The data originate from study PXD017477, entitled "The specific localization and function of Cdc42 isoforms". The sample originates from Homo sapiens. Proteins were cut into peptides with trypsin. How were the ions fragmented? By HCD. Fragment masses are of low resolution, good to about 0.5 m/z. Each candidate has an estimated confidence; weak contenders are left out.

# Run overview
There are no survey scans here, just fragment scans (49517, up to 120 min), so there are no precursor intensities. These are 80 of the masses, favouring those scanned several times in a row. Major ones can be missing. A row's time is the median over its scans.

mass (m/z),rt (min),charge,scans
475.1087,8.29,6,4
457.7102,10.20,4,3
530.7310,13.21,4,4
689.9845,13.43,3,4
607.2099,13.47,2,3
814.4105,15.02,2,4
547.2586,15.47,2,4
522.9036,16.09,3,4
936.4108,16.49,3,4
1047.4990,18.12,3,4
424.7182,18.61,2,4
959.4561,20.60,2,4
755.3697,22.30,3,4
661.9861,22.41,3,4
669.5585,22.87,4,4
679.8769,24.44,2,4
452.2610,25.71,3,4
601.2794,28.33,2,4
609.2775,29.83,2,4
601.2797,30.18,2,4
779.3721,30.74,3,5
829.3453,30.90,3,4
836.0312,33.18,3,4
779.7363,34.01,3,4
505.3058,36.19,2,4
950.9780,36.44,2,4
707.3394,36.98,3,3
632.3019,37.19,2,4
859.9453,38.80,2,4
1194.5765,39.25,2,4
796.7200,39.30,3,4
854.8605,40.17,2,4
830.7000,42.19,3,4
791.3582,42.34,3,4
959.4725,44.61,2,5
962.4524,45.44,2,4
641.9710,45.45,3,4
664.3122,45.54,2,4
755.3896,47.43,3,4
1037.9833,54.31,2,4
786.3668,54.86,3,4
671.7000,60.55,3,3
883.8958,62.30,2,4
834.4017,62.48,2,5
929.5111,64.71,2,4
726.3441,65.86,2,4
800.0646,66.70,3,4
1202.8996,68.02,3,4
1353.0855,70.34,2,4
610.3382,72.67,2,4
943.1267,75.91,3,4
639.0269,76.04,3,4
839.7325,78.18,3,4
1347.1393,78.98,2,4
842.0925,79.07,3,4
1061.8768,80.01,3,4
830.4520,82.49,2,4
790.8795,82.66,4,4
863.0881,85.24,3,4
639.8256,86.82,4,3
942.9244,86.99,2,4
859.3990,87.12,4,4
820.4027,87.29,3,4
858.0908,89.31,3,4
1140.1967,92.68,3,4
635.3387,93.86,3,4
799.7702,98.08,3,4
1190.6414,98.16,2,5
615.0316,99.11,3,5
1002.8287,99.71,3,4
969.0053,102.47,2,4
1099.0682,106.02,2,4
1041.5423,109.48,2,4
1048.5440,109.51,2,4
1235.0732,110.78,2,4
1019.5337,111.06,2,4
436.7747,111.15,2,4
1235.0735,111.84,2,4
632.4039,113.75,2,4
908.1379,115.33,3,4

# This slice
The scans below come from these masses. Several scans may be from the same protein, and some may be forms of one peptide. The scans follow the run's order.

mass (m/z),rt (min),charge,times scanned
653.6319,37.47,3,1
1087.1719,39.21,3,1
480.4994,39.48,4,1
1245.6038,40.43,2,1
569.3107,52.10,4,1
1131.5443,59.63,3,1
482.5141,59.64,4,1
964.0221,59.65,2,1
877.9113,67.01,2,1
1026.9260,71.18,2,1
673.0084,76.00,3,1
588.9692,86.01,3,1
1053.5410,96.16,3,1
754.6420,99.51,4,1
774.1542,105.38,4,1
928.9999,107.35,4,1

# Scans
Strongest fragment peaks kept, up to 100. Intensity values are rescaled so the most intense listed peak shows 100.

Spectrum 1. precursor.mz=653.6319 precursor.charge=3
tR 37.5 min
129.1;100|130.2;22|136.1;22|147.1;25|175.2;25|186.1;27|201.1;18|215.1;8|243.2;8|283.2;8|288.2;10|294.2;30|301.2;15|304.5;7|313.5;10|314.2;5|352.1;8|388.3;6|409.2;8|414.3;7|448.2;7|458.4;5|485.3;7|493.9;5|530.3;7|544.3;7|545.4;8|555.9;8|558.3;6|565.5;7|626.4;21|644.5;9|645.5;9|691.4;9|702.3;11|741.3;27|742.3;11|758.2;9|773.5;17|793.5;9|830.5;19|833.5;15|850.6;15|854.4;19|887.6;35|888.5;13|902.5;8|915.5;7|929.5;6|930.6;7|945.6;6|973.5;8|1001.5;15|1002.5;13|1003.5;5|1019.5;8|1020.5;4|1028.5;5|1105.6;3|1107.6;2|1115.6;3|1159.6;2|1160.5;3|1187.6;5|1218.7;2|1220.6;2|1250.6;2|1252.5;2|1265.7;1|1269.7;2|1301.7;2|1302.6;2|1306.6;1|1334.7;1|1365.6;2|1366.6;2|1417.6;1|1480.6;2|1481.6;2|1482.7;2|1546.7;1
Marked peaks:
y_1 +K	147.1
y_2 +F	294.2
y_3 +D	409.2
y_6 +CND	741.3
y_7 +I	854.4
y_8 +F	1001.5
y_9(2+) +K	565.5
y_11 +GD	1301.7
y_13(2+) +ED	773.5
y_15(2+) +DI	887.6
b_2 +GK	186.1
b_3 +D	301.2
b_4 +I	414.3
b_10	1105.6
b_11 +I	1218.7
b_15(2+)	833.5
b_15(3+)	555.9
y_1-H2O	129.1
b_3-H2O	283.2
b_10-H2O(2+)	544.3
y_6 isotope	742.3
y_11 isotope	1302.6
First choice: GKDIEDGDKFICNDDFK (prob. 90%)

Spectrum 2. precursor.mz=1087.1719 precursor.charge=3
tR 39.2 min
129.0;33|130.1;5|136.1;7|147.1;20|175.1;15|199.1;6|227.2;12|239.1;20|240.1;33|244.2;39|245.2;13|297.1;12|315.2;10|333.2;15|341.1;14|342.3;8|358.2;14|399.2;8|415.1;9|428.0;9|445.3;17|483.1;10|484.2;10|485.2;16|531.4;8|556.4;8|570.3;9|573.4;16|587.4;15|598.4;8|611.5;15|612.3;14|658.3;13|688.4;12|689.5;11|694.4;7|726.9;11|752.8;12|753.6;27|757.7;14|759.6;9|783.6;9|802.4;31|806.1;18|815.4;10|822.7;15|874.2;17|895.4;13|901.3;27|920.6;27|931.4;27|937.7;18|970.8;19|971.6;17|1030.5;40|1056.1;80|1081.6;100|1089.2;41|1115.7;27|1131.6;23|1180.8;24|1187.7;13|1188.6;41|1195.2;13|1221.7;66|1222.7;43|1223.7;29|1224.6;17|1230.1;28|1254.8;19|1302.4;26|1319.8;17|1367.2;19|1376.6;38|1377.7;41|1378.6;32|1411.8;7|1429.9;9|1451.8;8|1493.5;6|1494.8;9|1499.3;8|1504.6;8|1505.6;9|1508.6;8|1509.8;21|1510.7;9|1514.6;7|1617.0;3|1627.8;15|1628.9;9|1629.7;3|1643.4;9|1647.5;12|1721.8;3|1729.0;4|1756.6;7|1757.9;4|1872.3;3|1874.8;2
Marked peaks:
y_1 +K	147.1
y_2 +P	244.2
y_3 +N	358.2
y_4 +S	445.3
y_5 +Q	573.4
y_6 +D	688.4
y_8 +GG	802.4
y_9 +E	931.4
y_11 +TV	1131.6
y_12 +G	1188.6
y_14 +GM	1376.6
y_15 +K	1504.6
y_15(2+)	752.8
y_18 +ELQ	1874.8
y_27(2+)	1429.9
b_4	315.2
b_7 +SQG	587.4
b_8 +A	658.3
b_10 +KD	901.3
b_15	1514.6
b_16 +L	1627.8
b_29(2+)	1451.8
b_30(2+) +N	1508.6
y_2-NH3	227.2
y_17-NH3	1729.0
b_3-H2O	240.1
b_4-H2O	297.1
b_7-NH3	570.3
b_21-H2O(2+)	1056.1
y_10 or b_11	1030.5
y_21(2+) or b_22(2+)	1115.7
y_14 isotope	1377.7
y_15 isotope	1505.6
b_16 isotope	1628.9
First choice: GSLGSQGAKDEPEEELQKGMGTVEGGDQSNPK (prob. 99%)

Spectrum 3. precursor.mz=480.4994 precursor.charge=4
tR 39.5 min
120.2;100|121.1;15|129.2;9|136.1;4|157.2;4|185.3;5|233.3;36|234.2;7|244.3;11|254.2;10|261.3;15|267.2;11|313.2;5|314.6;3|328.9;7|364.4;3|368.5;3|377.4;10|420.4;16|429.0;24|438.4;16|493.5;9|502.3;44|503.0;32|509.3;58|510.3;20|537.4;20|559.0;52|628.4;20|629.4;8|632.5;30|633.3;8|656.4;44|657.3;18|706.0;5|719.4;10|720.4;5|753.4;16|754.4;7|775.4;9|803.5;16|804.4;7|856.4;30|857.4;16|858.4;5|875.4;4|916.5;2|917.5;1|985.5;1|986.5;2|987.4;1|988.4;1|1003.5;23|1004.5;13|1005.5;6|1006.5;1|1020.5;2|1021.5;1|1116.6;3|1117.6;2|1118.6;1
Marked peaks:
y_2 +PK	244.3
y_4 +HR	537.4
y_6 +SE	753.4
y_6(2+)	377.4
y_7 +C	856.4
y_7(2+)	429.0
y_8 +F	1003.5
y_8(2+)	502.3
y_9 +L	1116.6
y_9(2+)	559.0
y_10(2+) +F	632.5
y_11(2+) +F	706.0
b_2 +RP	254.2
b_4 +PS	438.4
b_5 +A	509.3
b_6 +F	656.4
b_6(2+)	328.9
b_7 +F	803.5
b_8 +L	916.5
y_8-H2O(2+)	493.5
a_6	628.4
a_7	775.4
a_1 or y_1-H2O	129.2
imm(F)	120.2
b_5 isotope	510.3
b_6 isotope	657.3
y_6 isotope	754.4
b_7 isotope	804.4
y_7 isotope	857.4
b_8 isotope	917.5
y_8 isotope	1004.5
y_9 isotope	1117.6
First choice: RPPSAFFLFCSEHRPK (prob. 90%)

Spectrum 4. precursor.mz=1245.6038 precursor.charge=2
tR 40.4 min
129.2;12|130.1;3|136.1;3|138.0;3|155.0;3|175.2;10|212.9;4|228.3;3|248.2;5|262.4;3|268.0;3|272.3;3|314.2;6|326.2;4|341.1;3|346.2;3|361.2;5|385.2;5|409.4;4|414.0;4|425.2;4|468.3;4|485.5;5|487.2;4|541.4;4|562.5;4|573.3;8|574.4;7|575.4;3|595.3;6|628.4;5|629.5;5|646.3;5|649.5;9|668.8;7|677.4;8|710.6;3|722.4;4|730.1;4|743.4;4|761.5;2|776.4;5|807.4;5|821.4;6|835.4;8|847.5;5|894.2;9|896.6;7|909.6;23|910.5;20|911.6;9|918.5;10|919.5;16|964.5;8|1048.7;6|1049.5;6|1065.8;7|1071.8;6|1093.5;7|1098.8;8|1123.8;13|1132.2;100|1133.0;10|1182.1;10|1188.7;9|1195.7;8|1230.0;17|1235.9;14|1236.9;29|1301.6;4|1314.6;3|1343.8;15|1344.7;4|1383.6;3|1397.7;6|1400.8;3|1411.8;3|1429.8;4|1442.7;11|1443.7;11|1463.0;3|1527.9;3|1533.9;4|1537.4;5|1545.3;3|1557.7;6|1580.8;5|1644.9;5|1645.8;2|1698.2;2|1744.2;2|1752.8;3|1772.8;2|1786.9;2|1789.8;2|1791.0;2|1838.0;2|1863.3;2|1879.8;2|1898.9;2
Marked peaks:
y_2 +TK	248.2
y_3 +L	361.2
y_5 +NS	562.5
y_6 +S	649.5
y_8 +GE	835.4
y_9 +E	964.5
y_10 +E	1093.5
y_12 +HL	1343.8
y_13 +V	1442.7
y_14 +D	1557.7
y_15 +S	1644.9
y_16(2+) +F	896.6
y_21(2+)	1132.2
b_2 +KV	228.3
b_5 +PSE	541.4
b_10	1048.7
b_13 +VHL	1397.7
y_1-H2O	129.2
y_7-NH3	761.5
y_11-H2O	1188.7
b_6-NH3	595.3
parent-H2O(2+)	1236.9
y_12 isotope	1344.7
y_13 isotope	1443.7
y_15 isotope	1645.8
First choice: KVPSEASFSDVHLEEGESNSLTK (prob. 99%)

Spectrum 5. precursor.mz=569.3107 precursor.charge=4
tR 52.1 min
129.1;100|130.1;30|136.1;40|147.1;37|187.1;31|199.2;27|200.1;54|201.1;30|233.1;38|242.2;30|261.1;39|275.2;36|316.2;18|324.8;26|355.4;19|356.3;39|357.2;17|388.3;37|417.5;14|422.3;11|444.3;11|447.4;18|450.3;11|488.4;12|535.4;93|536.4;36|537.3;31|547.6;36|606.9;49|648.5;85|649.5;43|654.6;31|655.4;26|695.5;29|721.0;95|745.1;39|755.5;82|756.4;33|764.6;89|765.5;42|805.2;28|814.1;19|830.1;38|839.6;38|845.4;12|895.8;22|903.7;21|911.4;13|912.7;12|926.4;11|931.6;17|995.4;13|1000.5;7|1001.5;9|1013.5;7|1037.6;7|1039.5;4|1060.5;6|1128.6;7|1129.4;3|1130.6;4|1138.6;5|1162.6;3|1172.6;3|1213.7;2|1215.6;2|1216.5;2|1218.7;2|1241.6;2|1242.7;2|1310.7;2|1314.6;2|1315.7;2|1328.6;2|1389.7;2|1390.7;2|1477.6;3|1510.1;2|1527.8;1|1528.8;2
Marked peaks:
y_1 +K	147.1
y_2 +K	275.2
y_3 +L	388.3
y_4 +F	535.4
y_5 +L	648.5
y_5(2+)	324.8
b_2 +AQ	200.1
b_4 +IH	450.3
b_10(2+)	606.9
b_12(2+) +LD	721.0
b_13 +S	1527.8
b_13(2+)	764.6
b_14(2+) +V	814.1
b_17(2+) +LFL	1000.5
y_1-H2O	129.1
y_8-H2O	931.6
b_13-H2O(2+)	755.5
b_14-H2O(2+)	805.2
a_4 or y_11(3+)	422.3
y_4 isotope	536.4
y_5 isotope	649.5
First choice: AQIHQFREDSLDSVLFLKK (prob. 99%)

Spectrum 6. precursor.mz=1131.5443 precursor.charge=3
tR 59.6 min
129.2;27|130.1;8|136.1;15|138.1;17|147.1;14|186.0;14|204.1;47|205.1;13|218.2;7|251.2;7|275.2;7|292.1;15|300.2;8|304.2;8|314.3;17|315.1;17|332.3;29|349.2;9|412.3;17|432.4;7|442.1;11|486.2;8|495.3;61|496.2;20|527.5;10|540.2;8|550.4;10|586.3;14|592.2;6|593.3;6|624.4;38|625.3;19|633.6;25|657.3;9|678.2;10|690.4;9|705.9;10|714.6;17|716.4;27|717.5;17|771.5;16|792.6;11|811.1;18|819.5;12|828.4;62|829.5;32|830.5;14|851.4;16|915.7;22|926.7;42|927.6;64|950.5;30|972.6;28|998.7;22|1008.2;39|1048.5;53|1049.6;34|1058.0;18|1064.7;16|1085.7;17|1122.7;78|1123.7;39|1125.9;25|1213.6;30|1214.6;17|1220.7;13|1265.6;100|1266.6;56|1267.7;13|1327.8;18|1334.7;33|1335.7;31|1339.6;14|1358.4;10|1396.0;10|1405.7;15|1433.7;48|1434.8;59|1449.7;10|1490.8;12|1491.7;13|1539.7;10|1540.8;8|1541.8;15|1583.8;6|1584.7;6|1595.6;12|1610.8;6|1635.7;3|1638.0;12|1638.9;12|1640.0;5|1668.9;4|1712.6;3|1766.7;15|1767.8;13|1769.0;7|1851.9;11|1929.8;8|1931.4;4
Marked peaks:
y_2 +ER	304.2
y_6	716.4
y_9(2+) +SHL	527.5
y_11 +PD	1265.6
y_11(2+)	633.6
y_13 +AI	1449.7
y_16(2+) +YQI	927.6
y_17(3+) +D	657.3
b_8(2+)	442.1
b_14	1539.7
b_17(2+) +YQI	972.6
b_18(2+) +A	1008.2
b_19(2+) +I	1064.7
b_24(2+)	1339.6
y_27-H2O(2+)	1490.8
b_11-H2O	1220.7
parent-H2O(3+)	1125.9
imm(Y)	136.1
y_11 isotope	1266.6
b_14 isotope	1540.8
First choice: EQHTDGTLKEVGEDYQIAIPDSHLPVSEER (prob. 90%)

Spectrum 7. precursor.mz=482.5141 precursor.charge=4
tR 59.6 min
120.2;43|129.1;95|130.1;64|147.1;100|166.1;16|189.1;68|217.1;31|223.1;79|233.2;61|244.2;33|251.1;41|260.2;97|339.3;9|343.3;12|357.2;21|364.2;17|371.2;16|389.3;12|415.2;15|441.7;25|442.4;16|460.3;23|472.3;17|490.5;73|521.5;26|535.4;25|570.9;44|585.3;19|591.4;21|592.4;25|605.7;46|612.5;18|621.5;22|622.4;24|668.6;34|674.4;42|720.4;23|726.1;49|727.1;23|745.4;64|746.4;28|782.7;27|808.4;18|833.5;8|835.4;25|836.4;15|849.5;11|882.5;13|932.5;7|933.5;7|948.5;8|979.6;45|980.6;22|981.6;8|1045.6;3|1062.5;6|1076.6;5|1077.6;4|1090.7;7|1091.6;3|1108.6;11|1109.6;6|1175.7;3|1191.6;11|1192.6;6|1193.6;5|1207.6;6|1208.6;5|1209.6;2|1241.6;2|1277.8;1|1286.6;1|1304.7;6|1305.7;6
Marked peaks:
y_1 +K	147.1
y_2 +I	260.2
y_3 +E	389.3
y_4 +A	460.3
y_6 +TI	674.4
y_7 +A	745.4
y_8 +H	882.5
y_8(2+)	441.7
y_9 +P	979.6
y_9(2+)	490.5
y_10 +E	1108.6
y_11 +V	1207.6
y_12(2+) +K	668.6
y_13(2+) +D	726.1
y_14(2+) +L	782.7
y_16(3+) +CF	605.7
b_2 +LC	217.1
b_3 +F	364.2
b_6 +LDK	720.4
b_8 +VE	948.5
b_9 +P	1045.6
y_1-H2O	129.1
y_3-H2O	371.2
y_10-H2O	1090.7
a_2	189.1
imm(F)	120.2
y_7 isotope	746.4
y_9 isotope	980.6
y_10-H2O isotope	1091.6
y_10 isotope	1109.6
y_11 isotope	1208.6
First choice: LCFLDKVEPHATIAEIK (prob. 90%)

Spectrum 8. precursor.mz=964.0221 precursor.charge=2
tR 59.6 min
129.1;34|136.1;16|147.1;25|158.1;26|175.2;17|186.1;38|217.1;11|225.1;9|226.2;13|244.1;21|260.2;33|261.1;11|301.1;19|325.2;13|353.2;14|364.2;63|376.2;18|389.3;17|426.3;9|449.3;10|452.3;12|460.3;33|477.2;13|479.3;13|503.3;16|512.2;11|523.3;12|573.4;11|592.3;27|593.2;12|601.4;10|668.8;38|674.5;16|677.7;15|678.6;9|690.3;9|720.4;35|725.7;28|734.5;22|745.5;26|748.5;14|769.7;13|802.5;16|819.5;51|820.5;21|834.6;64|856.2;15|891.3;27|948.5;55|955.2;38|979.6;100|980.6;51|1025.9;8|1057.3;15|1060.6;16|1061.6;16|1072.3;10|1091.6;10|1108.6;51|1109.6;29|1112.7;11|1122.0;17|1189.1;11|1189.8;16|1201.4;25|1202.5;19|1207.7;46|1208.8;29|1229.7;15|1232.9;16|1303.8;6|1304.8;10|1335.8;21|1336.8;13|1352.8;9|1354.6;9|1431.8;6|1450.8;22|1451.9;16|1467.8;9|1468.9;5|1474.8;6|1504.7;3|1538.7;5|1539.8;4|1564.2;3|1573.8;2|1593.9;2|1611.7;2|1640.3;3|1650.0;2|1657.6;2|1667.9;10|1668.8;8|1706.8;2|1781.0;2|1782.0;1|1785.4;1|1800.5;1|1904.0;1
The same neutral mass as scan 7, in a different charge state and at about the same time. The peaks in common include that scan's y_2, y_3, y_4, y_6, y_7, y_9, y_10 and y_11.
Marked peaks:
y_1 +K	147.1
y_2 +I	260.2
y_3 +E	389.3
y_4 +A	460.3
y_5 +I	573.4
y_6 +T	674.5
y_7 +A	745.5
y_9 +PH	979.6
y_10 +E	1108.6
y_11 +V	1207.7
y_12 +K	1335.8
y_13 +D	1450.8
y_15(2+) +FL	856.2
b_2 +LC	217.1
b_3 +F	364.2
b_4 +L	477.2
b_5 +D	592.3
b_6 +K	720.4
b_7 +V	819.5
b_8 +E	948.5
b_9(2+) +P	523.3
b_12 +HAT	1354.6
b_13 +I	1467.8
b_13(2+)	734.5
b_14 +A	1538.7
b_15 +E	1667.9
b_15(2+)	834.6
b_16 +I	1781.0
y_1-H2O	129.1
y_10-NH3	1091.6
b_7-NH3	802.5
b_15-H2O	1650.0
a_4	449.3
parent-H2O(2+)	955.2
b_5 isotope	593.2
b_7 isotope	820.5
y_9 isotope	980.6
y_10 isotope	1109.6
y_11 isotope	1208.8
y_12 isotope	1336.8
y_13 isotope	1451.9
b_13 isotope	1468.9
b_14 isotope	1539.8
b_15 isotope	1668.8
b_16 isotope	1782.0
First choice: LCFLDKVEPHATIAEIK (prob. 90%)

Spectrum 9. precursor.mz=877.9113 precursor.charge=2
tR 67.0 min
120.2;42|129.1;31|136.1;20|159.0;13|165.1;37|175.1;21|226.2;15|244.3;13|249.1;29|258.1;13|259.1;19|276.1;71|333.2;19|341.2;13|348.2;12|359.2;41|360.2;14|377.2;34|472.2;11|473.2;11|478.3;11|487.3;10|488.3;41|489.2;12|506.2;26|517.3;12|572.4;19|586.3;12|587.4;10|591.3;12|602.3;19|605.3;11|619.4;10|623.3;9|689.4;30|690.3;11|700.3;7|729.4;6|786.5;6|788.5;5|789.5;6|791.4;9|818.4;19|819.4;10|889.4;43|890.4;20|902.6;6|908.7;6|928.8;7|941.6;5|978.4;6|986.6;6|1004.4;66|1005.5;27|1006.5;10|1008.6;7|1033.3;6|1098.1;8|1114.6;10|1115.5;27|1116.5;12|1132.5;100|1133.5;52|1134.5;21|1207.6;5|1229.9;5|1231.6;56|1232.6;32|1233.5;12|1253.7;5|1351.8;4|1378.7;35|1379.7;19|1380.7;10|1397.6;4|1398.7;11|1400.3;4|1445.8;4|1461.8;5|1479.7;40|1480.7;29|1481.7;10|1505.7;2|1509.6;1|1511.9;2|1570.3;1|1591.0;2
Marked peaks:
y_1 +R	175.1
y_4 +PLC	488.3
y_5 +N	602.3
y_6 +S	689.4
y_7 +E	818.4
y_8 +A	889.4
y_9 +D	1004.4
y_10 +Q	1132.5
y_11 +V	1231.6
y_12 +F	1378.7
y_13 +T	1479.7
b_2 +FQ	276.1
b_3 +T	377.2
b_5 +FV	623.3
y_10-H2O	1114.6
y_10-NH3	1115.5
y_13-H2O	1461.8
b_2-H2O	258.1
b_2-NH3	259.1
b_3-H2O	359.2
b_4-H2O	506.2
b_5-H2O	605.3
y_4 isotope	489.2
y_6 isotope	690.3
y_7 isotope	819.4
y_8 isotope	890.4
y_9 isotope	1005.5
y_10-NH3 isotope	1116.5
y_10 isotope	1133.5
y_11 isotope	1232.6
y_12 isotope	1379.7
y_13 isotope	1480.7
First choice: FQTFVQDAESNPLCR (prob. 90%)

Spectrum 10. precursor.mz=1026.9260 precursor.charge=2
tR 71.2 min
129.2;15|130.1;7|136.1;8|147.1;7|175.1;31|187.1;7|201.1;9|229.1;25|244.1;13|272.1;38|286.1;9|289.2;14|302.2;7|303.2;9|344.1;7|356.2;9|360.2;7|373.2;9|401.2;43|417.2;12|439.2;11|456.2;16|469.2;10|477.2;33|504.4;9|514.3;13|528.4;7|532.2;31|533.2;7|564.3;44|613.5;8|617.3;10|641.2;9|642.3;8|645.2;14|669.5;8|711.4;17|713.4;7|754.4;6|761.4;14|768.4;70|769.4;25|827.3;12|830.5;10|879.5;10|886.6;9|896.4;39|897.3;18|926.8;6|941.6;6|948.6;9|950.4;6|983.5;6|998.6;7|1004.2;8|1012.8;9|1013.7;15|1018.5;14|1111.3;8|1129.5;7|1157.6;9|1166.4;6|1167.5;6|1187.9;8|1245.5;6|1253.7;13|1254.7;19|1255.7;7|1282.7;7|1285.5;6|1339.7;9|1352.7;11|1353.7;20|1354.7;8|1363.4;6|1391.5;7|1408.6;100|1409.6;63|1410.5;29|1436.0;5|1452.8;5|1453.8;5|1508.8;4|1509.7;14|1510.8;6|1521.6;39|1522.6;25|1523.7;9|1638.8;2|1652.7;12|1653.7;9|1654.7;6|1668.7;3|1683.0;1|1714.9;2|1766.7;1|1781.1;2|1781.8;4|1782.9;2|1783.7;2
Marked peaks: no ion series assigned
First choice: unidentified

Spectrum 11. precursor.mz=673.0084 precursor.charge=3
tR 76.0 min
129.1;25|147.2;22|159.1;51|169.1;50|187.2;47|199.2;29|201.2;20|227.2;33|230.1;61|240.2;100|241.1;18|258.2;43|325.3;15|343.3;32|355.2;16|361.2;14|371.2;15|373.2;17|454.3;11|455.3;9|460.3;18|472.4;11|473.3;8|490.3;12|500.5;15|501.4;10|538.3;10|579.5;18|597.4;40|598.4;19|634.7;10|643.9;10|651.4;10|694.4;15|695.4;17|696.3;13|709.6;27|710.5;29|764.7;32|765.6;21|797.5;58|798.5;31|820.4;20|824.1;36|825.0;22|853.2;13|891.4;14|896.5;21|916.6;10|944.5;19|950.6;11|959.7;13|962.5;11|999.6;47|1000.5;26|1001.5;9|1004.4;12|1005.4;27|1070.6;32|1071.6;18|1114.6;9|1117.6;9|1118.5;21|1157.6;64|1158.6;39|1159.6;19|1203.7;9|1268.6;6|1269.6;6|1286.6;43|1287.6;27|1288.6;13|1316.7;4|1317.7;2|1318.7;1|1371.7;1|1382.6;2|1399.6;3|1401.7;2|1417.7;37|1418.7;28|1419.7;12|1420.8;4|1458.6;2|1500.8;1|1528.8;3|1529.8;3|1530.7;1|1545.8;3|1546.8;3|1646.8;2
Marked peaks:
y_1 +K	147.2
y_4 +EAL	460.3
y_5 +H	597.4
y_6 +I	710.5
y_7 +S	797.5
y_8 +V	896.5
y_9 +C	999.6
y_9(2+)	500.5
y_10 +A	1070.6
y_11 +S	1157.6
y_11(2+)	579.5
y_12 +E	1286.6
y_12(2+)	643.9
y_13 +M	1417.7
y_13(2+)	709.6
y_14 +Q	1545.8
y_15 +T	1646.8
y_15(2+)	824.1
y_18(2+) +SAL	959.7
b_2 +VS	187.2
b_3 +A	258.2
b_4 +L	371.2
b_5 +T	472.4
y_1-H2O	129.1
y_12-H2O	1268.6
y_12-NH3	1269.6
y_13-H2O	1399.6
y_14-NH3	1528.8
y_18-H2O(2+)	950.6
b_2-H2O	169.1
b_3-H2O	240.2
b_5-H2O	454.3
a_2	159.1
a_3	230.1
a_4	343.3
y_5 isotope	598.4
y_7 isotope	798.5
y_10 isotope	1071.6
y_11 isotope	1158.6
y_12 isotope	1287.6
y_13 isotope	1418.7
y_14-NH3 isotope	1529.8
y_14 isotope	1546.8
First choice: VSALTQMESACVSIHEALK (prob. 90%)

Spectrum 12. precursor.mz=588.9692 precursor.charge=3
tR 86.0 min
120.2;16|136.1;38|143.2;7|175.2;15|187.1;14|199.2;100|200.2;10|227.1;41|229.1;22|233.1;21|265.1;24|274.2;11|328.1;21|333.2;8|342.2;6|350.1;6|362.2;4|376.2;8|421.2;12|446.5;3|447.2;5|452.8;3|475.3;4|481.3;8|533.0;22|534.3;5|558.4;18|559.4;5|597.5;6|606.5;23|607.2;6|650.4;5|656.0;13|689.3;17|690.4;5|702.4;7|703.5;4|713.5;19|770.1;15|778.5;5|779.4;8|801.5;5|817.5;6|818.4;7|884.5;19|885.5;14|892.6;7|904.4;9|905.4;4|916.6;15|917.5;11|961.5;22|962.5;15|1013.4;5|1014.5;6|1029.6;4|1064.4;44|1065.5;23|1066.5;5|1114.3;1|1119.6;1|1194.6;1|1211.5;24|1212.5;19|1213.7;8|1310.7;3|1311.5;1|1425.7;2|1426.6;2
Marked peaks:
y_1 +R	175.2
y_2 +V	274.2
y_3 +F	421.2
y_4 +H	558.4
y_5 +M	689.3
y_7 +SQ	904.4
y_7(2+)	452.8
y_8 +G	961.5
y_8(2+)	481.3
y_9 +C	1064.4
y_9(2+)	533.0
y_10 +F	1211.5
y_10(2+)	606.5
y_11 +V	1310.7
y_11(2+)	656.0
y_12 +D	1425.7
y_12(2+)	713.5
y_13(2+) +L	770.1
b_2 +LI	227.1
a_2	199.2
imm(F)	120.2
y_4 isotope	559.4
y_5 isotope	690.4
y_7 isotope	905.4
y_8 isotope	962.5
y_9 isotope	1065.5
y_10 isotope	1212.5
y_12 isotope	1426.6
First choice: LILDVFCGSQMHFVR (prob. 90%)

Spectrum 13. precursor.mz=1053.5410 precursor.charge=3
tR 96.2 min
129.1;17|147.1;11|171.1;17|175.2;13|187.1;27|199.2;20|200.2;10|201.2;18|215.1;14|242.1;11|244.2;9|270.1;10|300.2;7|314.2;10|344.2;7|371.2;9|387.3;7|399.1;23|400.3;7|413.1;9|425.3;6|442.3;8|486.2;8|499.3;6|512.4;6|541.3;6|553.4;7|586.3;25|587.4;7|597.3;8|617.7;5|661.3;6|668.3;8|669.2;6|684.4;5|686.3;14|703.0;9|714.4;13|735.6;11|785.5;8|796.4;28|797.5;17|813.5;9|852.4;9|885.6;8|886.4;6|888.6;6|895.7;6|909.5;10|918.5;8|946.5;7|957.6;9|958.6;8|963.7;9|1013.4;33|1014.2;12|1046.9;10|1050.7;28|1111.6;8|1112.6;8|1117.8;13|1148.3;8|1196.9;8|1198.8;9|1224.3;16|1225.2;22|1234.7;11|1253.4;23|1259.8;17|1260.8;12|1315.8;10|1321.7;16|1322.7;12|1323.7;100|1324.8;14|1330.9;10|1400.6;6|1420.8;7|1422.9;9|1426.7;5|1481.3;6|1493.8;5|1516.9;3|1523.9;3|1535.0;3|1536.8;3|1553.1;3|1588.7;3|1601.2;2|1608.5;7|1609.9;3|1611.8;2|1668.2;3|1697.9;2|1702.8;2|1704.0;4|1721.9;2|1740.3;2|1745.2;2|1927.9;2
Marked peaks:
y_1 +K	147.1
y_7	796.4
y_8 +L	909.5
y_11 +PVE	1234.7
y_12 +S	1321.7
y_12(2+)	661.3
y_13 +V	1420.8
y_14 +N	1535.0
y_15 +Y	1697.9
y_22(2+)	1224.3
y_23(2+) +A	1259.8
y_24(2+) +Q	1323.7
b_2 +VV	199.2
b_3 +A	270.1
b_4 +E	399.1
y_1-H2O	129.1
y_14-H2O	1516.9
b_9-NH3	852.4
a_2	171.1
a_3	242.1
a_4	371.2
y_17(2+) or y_26(3+)	963.7
b_4 isotope	400.3
y_7 isotope	797.5
y_12 isotope	1322.7
First choice: VVAELQAGTCFINNYNVSPVELPFGGYKK with an M+1 precursor (prob. 90%)

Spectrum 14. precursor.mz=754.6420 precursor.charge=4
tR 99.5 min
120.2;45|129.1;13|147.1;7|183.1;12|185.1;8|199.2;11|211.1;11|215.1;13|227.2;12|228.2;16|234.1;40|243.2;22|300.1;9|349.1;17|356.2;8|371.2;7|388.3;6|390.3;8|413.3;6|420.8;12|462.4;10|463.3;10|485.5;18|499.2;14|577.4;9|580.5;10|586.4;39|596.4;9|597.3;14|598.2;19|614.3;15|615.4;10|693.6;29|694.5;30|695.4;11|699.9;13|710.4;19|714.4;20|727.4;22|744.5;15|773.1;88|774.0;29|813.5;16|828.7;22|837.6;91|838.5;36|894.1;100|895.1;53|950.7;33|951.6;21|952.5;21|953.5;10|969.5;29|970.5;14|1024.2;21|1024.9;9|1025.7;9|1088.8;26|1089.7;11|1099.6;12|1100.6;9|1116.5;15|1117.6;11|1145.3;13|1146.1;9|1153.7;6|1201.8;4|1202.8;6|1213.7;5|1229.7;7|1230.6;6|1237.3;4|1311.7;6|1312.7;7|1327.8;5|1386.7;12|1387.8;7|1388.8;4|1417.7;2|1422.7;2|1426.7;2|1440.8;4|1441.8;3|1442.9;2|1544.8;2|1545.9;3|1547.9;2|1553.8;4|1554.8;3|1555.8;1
Marked peaks:
y_1 +K	147.1
y_2 +S	234.1
y_3 +D	349.1
y_4 +L	462.4
y_11	1386.7
y_13 +GT	1544.8
y_13(2+)	773.1
y_14(2+) +E	837.6
y_15(2+) +L	894.1
y_16(2+) +L	950.7
y_17(2+) +F	1024.2
y_18(2+) +E	1088.8
y_19(2+) +I	1145.3
y_20(2+) +L	1201.8
y_21(2+) +A	1237.3
b_2 +LN	228.2
b_6	614.3
b_7 +L	727.4
b_9 +IE	969.5
b_10 +F	1116.5
b_11 +L	1229.7
y_1-H2O	129.1
b_2-NH3	211.1
b_6-NH3	597.3
b_7-NH3	710.4
b_9-NH3	952.5
b_10-NH3	1099.6
a_6	586.4
y_15(3+) or b_6-H2O	596.4
imm(F)	120.2
b_9-NH3 isotope	953.5
b_9 isotope	970.5
b_10-NH3 isotope	1100.6
b_10 isotope	1117.6
b_11 isotope	1230.6
y_11 isotope	1387.8
First choice: LNSNNALIEFLLEGTPEIREHYLDSK (prob. 99%)

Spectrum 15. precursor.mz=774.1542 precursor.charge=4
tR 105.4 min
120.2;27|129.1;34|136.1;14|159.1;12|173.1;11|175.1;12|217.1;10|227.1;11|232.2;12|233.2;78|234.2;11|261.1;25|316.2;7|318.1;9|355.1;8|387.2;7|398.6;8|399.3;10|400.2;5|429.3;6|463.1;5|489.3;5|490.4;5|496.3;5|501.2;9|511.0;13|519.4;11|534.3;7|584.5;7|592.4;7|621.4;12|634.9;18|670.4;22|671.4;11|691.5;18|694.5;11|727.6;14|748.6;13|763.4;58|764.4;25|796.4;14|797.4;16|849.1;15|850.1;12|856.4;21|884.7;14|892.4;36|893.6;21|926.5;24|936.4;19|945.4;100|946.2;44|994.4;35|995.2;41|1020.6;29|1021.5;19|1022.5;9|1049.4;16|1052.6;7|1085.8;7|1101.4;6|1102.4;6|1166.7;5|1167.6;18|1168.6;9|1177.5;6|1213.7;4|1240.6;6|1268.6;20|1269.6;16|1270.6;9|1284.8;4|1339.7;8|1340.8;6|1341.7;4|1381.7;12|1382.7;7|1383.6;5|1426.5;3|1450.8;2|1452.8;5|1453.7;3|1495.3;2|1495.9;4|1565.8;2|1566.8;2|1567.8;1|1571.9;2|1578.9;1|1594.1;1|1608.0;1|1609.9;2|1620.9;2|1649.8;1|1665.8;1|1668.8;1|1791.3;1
Marked peaks:
y_1 +R	175.1
y_2 +G	232.2
y_5 +GTE	519.4
y_7 +PF	763.4
y_8 +E	892.4
y_9 +K	1020.6
y_9(2+)	511.0
y_10 +F	1167.6
y_11 +T	1268.6
y_11(2+)	634.9
y_12 +L	1381.7
y_12(2+)	691.5
y_14(2+) +VI	797.4
y_15(2+) +C	849.1
y_16(2+) +A	884.7
y_22(3+)	856.4
y_24(3+) +PI	926.5
y_25(3+) +G	945.4
y_26(3+) +F	994.4
b_2 +IF	261.1
b_3 +G	318.1
b_10	1213.7
y_5-H2O	501.2
a_2	233.2
a_4	387.2
imm(F)	120.2
imm(W)	159.1
y_7 isotope	764.4
y_8 isotope	893.6
y_9 isotope	1021.5
y_10 isotope	1168.6
y_11 isotope	1269.6
y_12 isotope	1382.7
First choice: IFGPIWNRDNIACVILTFKEPFGTEGR (prob. 90%)

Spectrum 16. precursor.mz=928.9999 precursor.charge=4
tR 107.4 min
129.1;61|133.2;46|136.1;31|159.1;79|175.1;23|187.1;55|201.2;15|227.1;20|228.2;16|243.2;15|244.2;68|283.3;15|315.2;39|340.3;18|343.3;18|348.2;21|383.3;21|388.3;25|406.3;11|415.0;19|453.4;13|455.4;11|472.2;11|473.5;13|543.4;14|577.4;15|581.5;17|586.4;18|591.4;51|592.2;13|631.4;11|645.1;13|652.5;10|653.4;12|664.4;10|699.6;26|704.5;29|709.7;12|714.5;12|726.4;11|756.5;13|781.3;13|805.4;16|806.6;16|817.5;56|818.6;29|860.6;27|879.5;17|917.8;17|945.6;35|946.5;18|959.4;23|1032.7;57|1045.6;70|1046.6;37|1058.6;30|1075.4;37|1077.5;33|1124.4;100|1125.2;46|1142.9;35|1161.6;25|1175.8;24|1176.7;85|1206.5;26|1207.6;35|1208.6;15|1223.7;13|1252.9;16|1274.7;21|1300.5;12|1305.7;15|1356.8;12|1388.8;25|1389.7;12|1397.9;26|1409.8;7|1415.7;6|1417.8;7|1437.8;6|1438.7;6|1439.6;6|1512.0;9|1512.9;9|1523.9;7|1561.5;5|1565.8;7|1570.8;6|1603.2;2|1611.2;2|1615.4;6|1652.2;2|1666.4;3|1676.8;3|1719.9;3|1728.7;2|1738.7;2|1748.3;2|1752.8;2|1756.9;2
Marked peaks:
y_4	388.3
y_8	817.5
y_9 +K	945.6
y_9(2+)	473.5
y_11 +MV	1175.8
y_13 +IE	1417.8
y_13(2+)	709.7
y_16 +NST	1719.9
y_16(2+)	860.6
y_21(2+)	1142.9
y_25(2+)	1356.8
y_26(2+) +Y	1438.7
y_26(3+)	959.4
y_27(2+) +F	1512.0
y_29(3+) +EA	1075.4
y_30(3+) +F	1124.4
b_2 +SV	187.1
b_3 +G	244.2
b_4 +V	343.3
b_12	1300.5
y_1-H2O	129.1
y_29-H2O(2+)	1603.2
b_5-H2O	472.2
b_26-H2O(2+)	1439.6
a_2	159.1
imm(Y)	136.1
y_8 isotope	818.6
y_9 isotope	946.5
First choice: SVGVFEAFYNSVKPIQIINSTIEMVKPGKFPSGK with an M+1 precursor (prob. 60%)

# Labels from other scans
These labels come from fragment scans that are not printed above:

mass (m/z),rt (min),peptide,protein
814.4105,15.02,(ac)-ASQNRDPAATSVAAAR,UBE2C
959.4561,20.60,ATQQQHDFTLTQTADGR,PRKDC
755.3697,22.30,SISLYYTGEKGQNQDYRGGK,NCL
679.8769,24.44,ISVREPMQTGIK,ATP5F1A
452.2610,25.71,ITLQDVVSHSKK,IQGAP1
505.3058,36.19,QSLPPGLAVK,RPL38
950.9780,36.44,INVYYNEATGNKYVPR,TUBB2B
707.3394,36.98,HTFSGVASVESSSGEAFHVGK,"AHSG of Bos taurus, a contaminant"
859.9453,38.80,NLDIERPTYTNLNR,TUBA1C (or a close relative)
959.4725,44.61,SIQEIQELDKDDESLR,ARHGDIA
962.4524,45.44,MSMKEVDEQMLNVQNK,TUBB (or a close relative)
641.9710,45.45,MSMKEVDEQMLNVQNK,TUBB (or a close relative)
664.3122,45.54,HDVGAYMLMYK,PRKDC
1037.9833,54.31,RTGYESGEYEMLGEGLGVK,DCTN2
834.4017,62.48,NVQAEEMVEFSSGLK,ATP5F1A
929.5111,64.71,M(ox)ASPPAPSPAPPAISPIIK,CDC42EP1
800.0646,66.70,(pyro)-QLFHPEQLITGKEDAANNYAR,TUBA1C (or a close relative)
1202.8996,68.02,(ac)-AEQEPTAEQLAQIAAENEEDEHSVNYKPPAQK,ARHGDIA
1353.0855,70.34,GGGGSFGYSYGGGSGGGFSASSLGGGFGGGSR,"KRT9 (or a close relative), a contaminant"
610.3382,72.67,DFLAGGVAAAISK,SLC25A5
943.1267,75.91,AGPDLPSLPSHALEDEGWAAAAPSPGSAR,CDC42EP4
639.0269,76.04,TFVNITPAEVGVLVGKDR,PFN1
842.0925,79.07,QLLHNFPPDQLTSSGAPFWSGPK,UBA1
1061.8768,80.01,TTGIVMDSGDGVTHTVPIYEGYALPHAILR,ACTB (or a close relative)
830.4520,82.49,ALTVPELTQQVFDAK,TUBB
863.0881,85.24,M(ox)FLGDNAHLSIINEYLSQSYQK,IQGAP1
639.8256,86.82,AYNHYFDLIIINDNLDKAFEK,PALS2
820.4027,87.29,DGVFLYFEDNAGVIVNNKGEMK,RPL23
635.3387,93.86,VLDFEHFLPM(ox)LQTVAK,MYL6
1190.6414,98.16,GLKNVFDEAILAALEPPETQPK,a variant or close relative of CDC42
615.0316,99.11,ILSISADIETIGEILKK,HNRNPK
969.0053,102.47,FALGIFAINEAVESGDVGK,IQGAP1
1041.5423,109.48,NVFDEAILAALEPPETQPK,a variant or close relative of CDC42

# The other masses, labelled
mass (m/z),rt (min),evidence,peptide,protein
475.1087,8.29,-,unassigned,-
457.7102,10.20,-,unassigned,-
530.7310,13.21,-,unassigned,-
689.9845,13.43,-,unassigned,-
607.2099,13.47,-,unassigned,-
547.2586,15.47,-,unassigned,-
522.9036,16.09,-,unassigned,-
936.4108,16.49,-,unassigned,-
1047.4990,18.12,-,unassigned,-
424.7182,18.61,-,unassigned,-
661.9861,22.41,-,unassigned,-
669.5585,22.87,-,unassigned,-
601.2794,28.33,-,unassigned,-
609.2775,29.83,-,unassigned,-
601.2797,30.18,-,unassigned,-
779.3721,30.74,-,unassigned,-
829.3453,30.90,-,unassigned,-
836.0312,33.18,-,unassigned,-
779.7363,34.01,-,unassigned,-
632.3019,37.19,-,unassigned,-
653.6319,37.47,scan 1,GKDIEDGDKFICNDDFK,CUL4B
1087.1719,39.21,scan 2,GSLGSQGAKDEPEEELQKGMGTVEGGDQSNPK,TCOF1
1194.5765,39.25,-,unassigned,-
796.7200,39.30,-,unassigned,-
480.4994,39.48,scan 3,RPPSAFFLFCSEHRPK,HMGB2
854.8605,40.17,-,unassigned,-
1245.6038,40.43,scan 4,KVPSEASFSDVHLEEGESNSLTK,COG3
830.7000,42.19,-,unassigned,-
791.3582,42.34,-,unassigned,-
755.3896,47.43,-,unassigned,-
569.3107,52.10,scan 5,AQIHQFREDSLDSVLFLKK,CUL4B
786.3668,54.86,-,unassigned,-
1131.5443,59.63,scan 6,EQHTDGTLKEVGEDYQIAIPDSHLPVSEER,ARHGEF12
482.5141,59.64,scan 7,LCFLDKVEPHATIAEIK,TECR
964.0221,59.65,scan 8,LCFLDKVEPHATIAEIK,TECR
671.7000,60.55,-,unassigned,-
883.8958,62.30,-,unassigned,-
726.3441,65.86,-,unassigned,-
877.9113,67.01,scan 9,FQTFVQDAESNPLCR,ARHGEF12
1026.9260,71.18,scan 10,unassigned,-
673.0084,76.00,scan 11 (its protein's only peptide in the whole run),VSALTQMESACVSIHEALK,TMED7 (or a close relative) (rests on one peptide)
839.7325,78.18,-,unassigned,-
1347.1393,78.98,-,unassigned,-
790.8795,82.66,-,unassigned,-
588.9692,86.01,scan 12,LILDVFCGSQMHFVR,G6PD
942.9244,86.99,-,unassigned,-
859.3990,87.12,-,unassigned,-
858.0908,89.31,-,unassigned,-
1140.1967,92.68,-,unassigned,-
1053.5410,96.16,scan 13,VVAELQAGTCFINNYNVSPVELPFGGYKK with an M+1 precursor,ALDH9A1
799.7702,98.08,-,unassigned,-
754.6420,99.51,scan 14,LNSNNALIEFLLEGTPEIREHYLDSK,COG3
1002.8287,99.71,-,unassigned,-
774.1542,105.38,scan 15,IFGPIWNRDNIACVILTFKEPFGTEGR,G6PD
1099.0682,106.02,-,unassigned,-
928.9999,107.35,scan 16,SVGVFEAFYNSVKPIQIINSTIEMVKPGKFPSGK with an M+1 precursor (uncertain),"VPS26C, if the peptide is right"
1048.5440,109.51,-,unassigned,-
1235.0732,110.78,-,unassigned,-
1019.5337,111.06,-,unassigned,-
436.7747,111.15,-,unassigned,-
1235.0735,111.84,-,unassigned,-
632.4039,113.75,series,"probably an ethoxylated polymer, in a series with steps of C2H4O",-
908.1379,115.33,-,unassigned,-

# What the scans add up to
- Scans 1 and 5: 2 peptides of Cullin-4B (CUL4B, Q13620). These scans cover residues 270-288 and 799-815 of its 913 residues.
- Scans 4 and 14: 2 peptides of Conserved oligomeric Golgi complex subunit 3 (COG3, Q96JB2). These scans cover residues 508-530 and 661-686 of its 828 residues.
- Scans 6 and 9: 2 peptides of Rho guanine nucleotide exchange factor 12 (ARHGEF12, Q9NZN5). These scans cover residues 908-922 and 1218-1247 of its 1544 residues.
- Scans 12 and 15: 2 peptides of Glucose-6-phosphate 1-dehydrogenase (G6PD, P11413). These scans cover residues 220-246 and 440-454 of its 515 residues.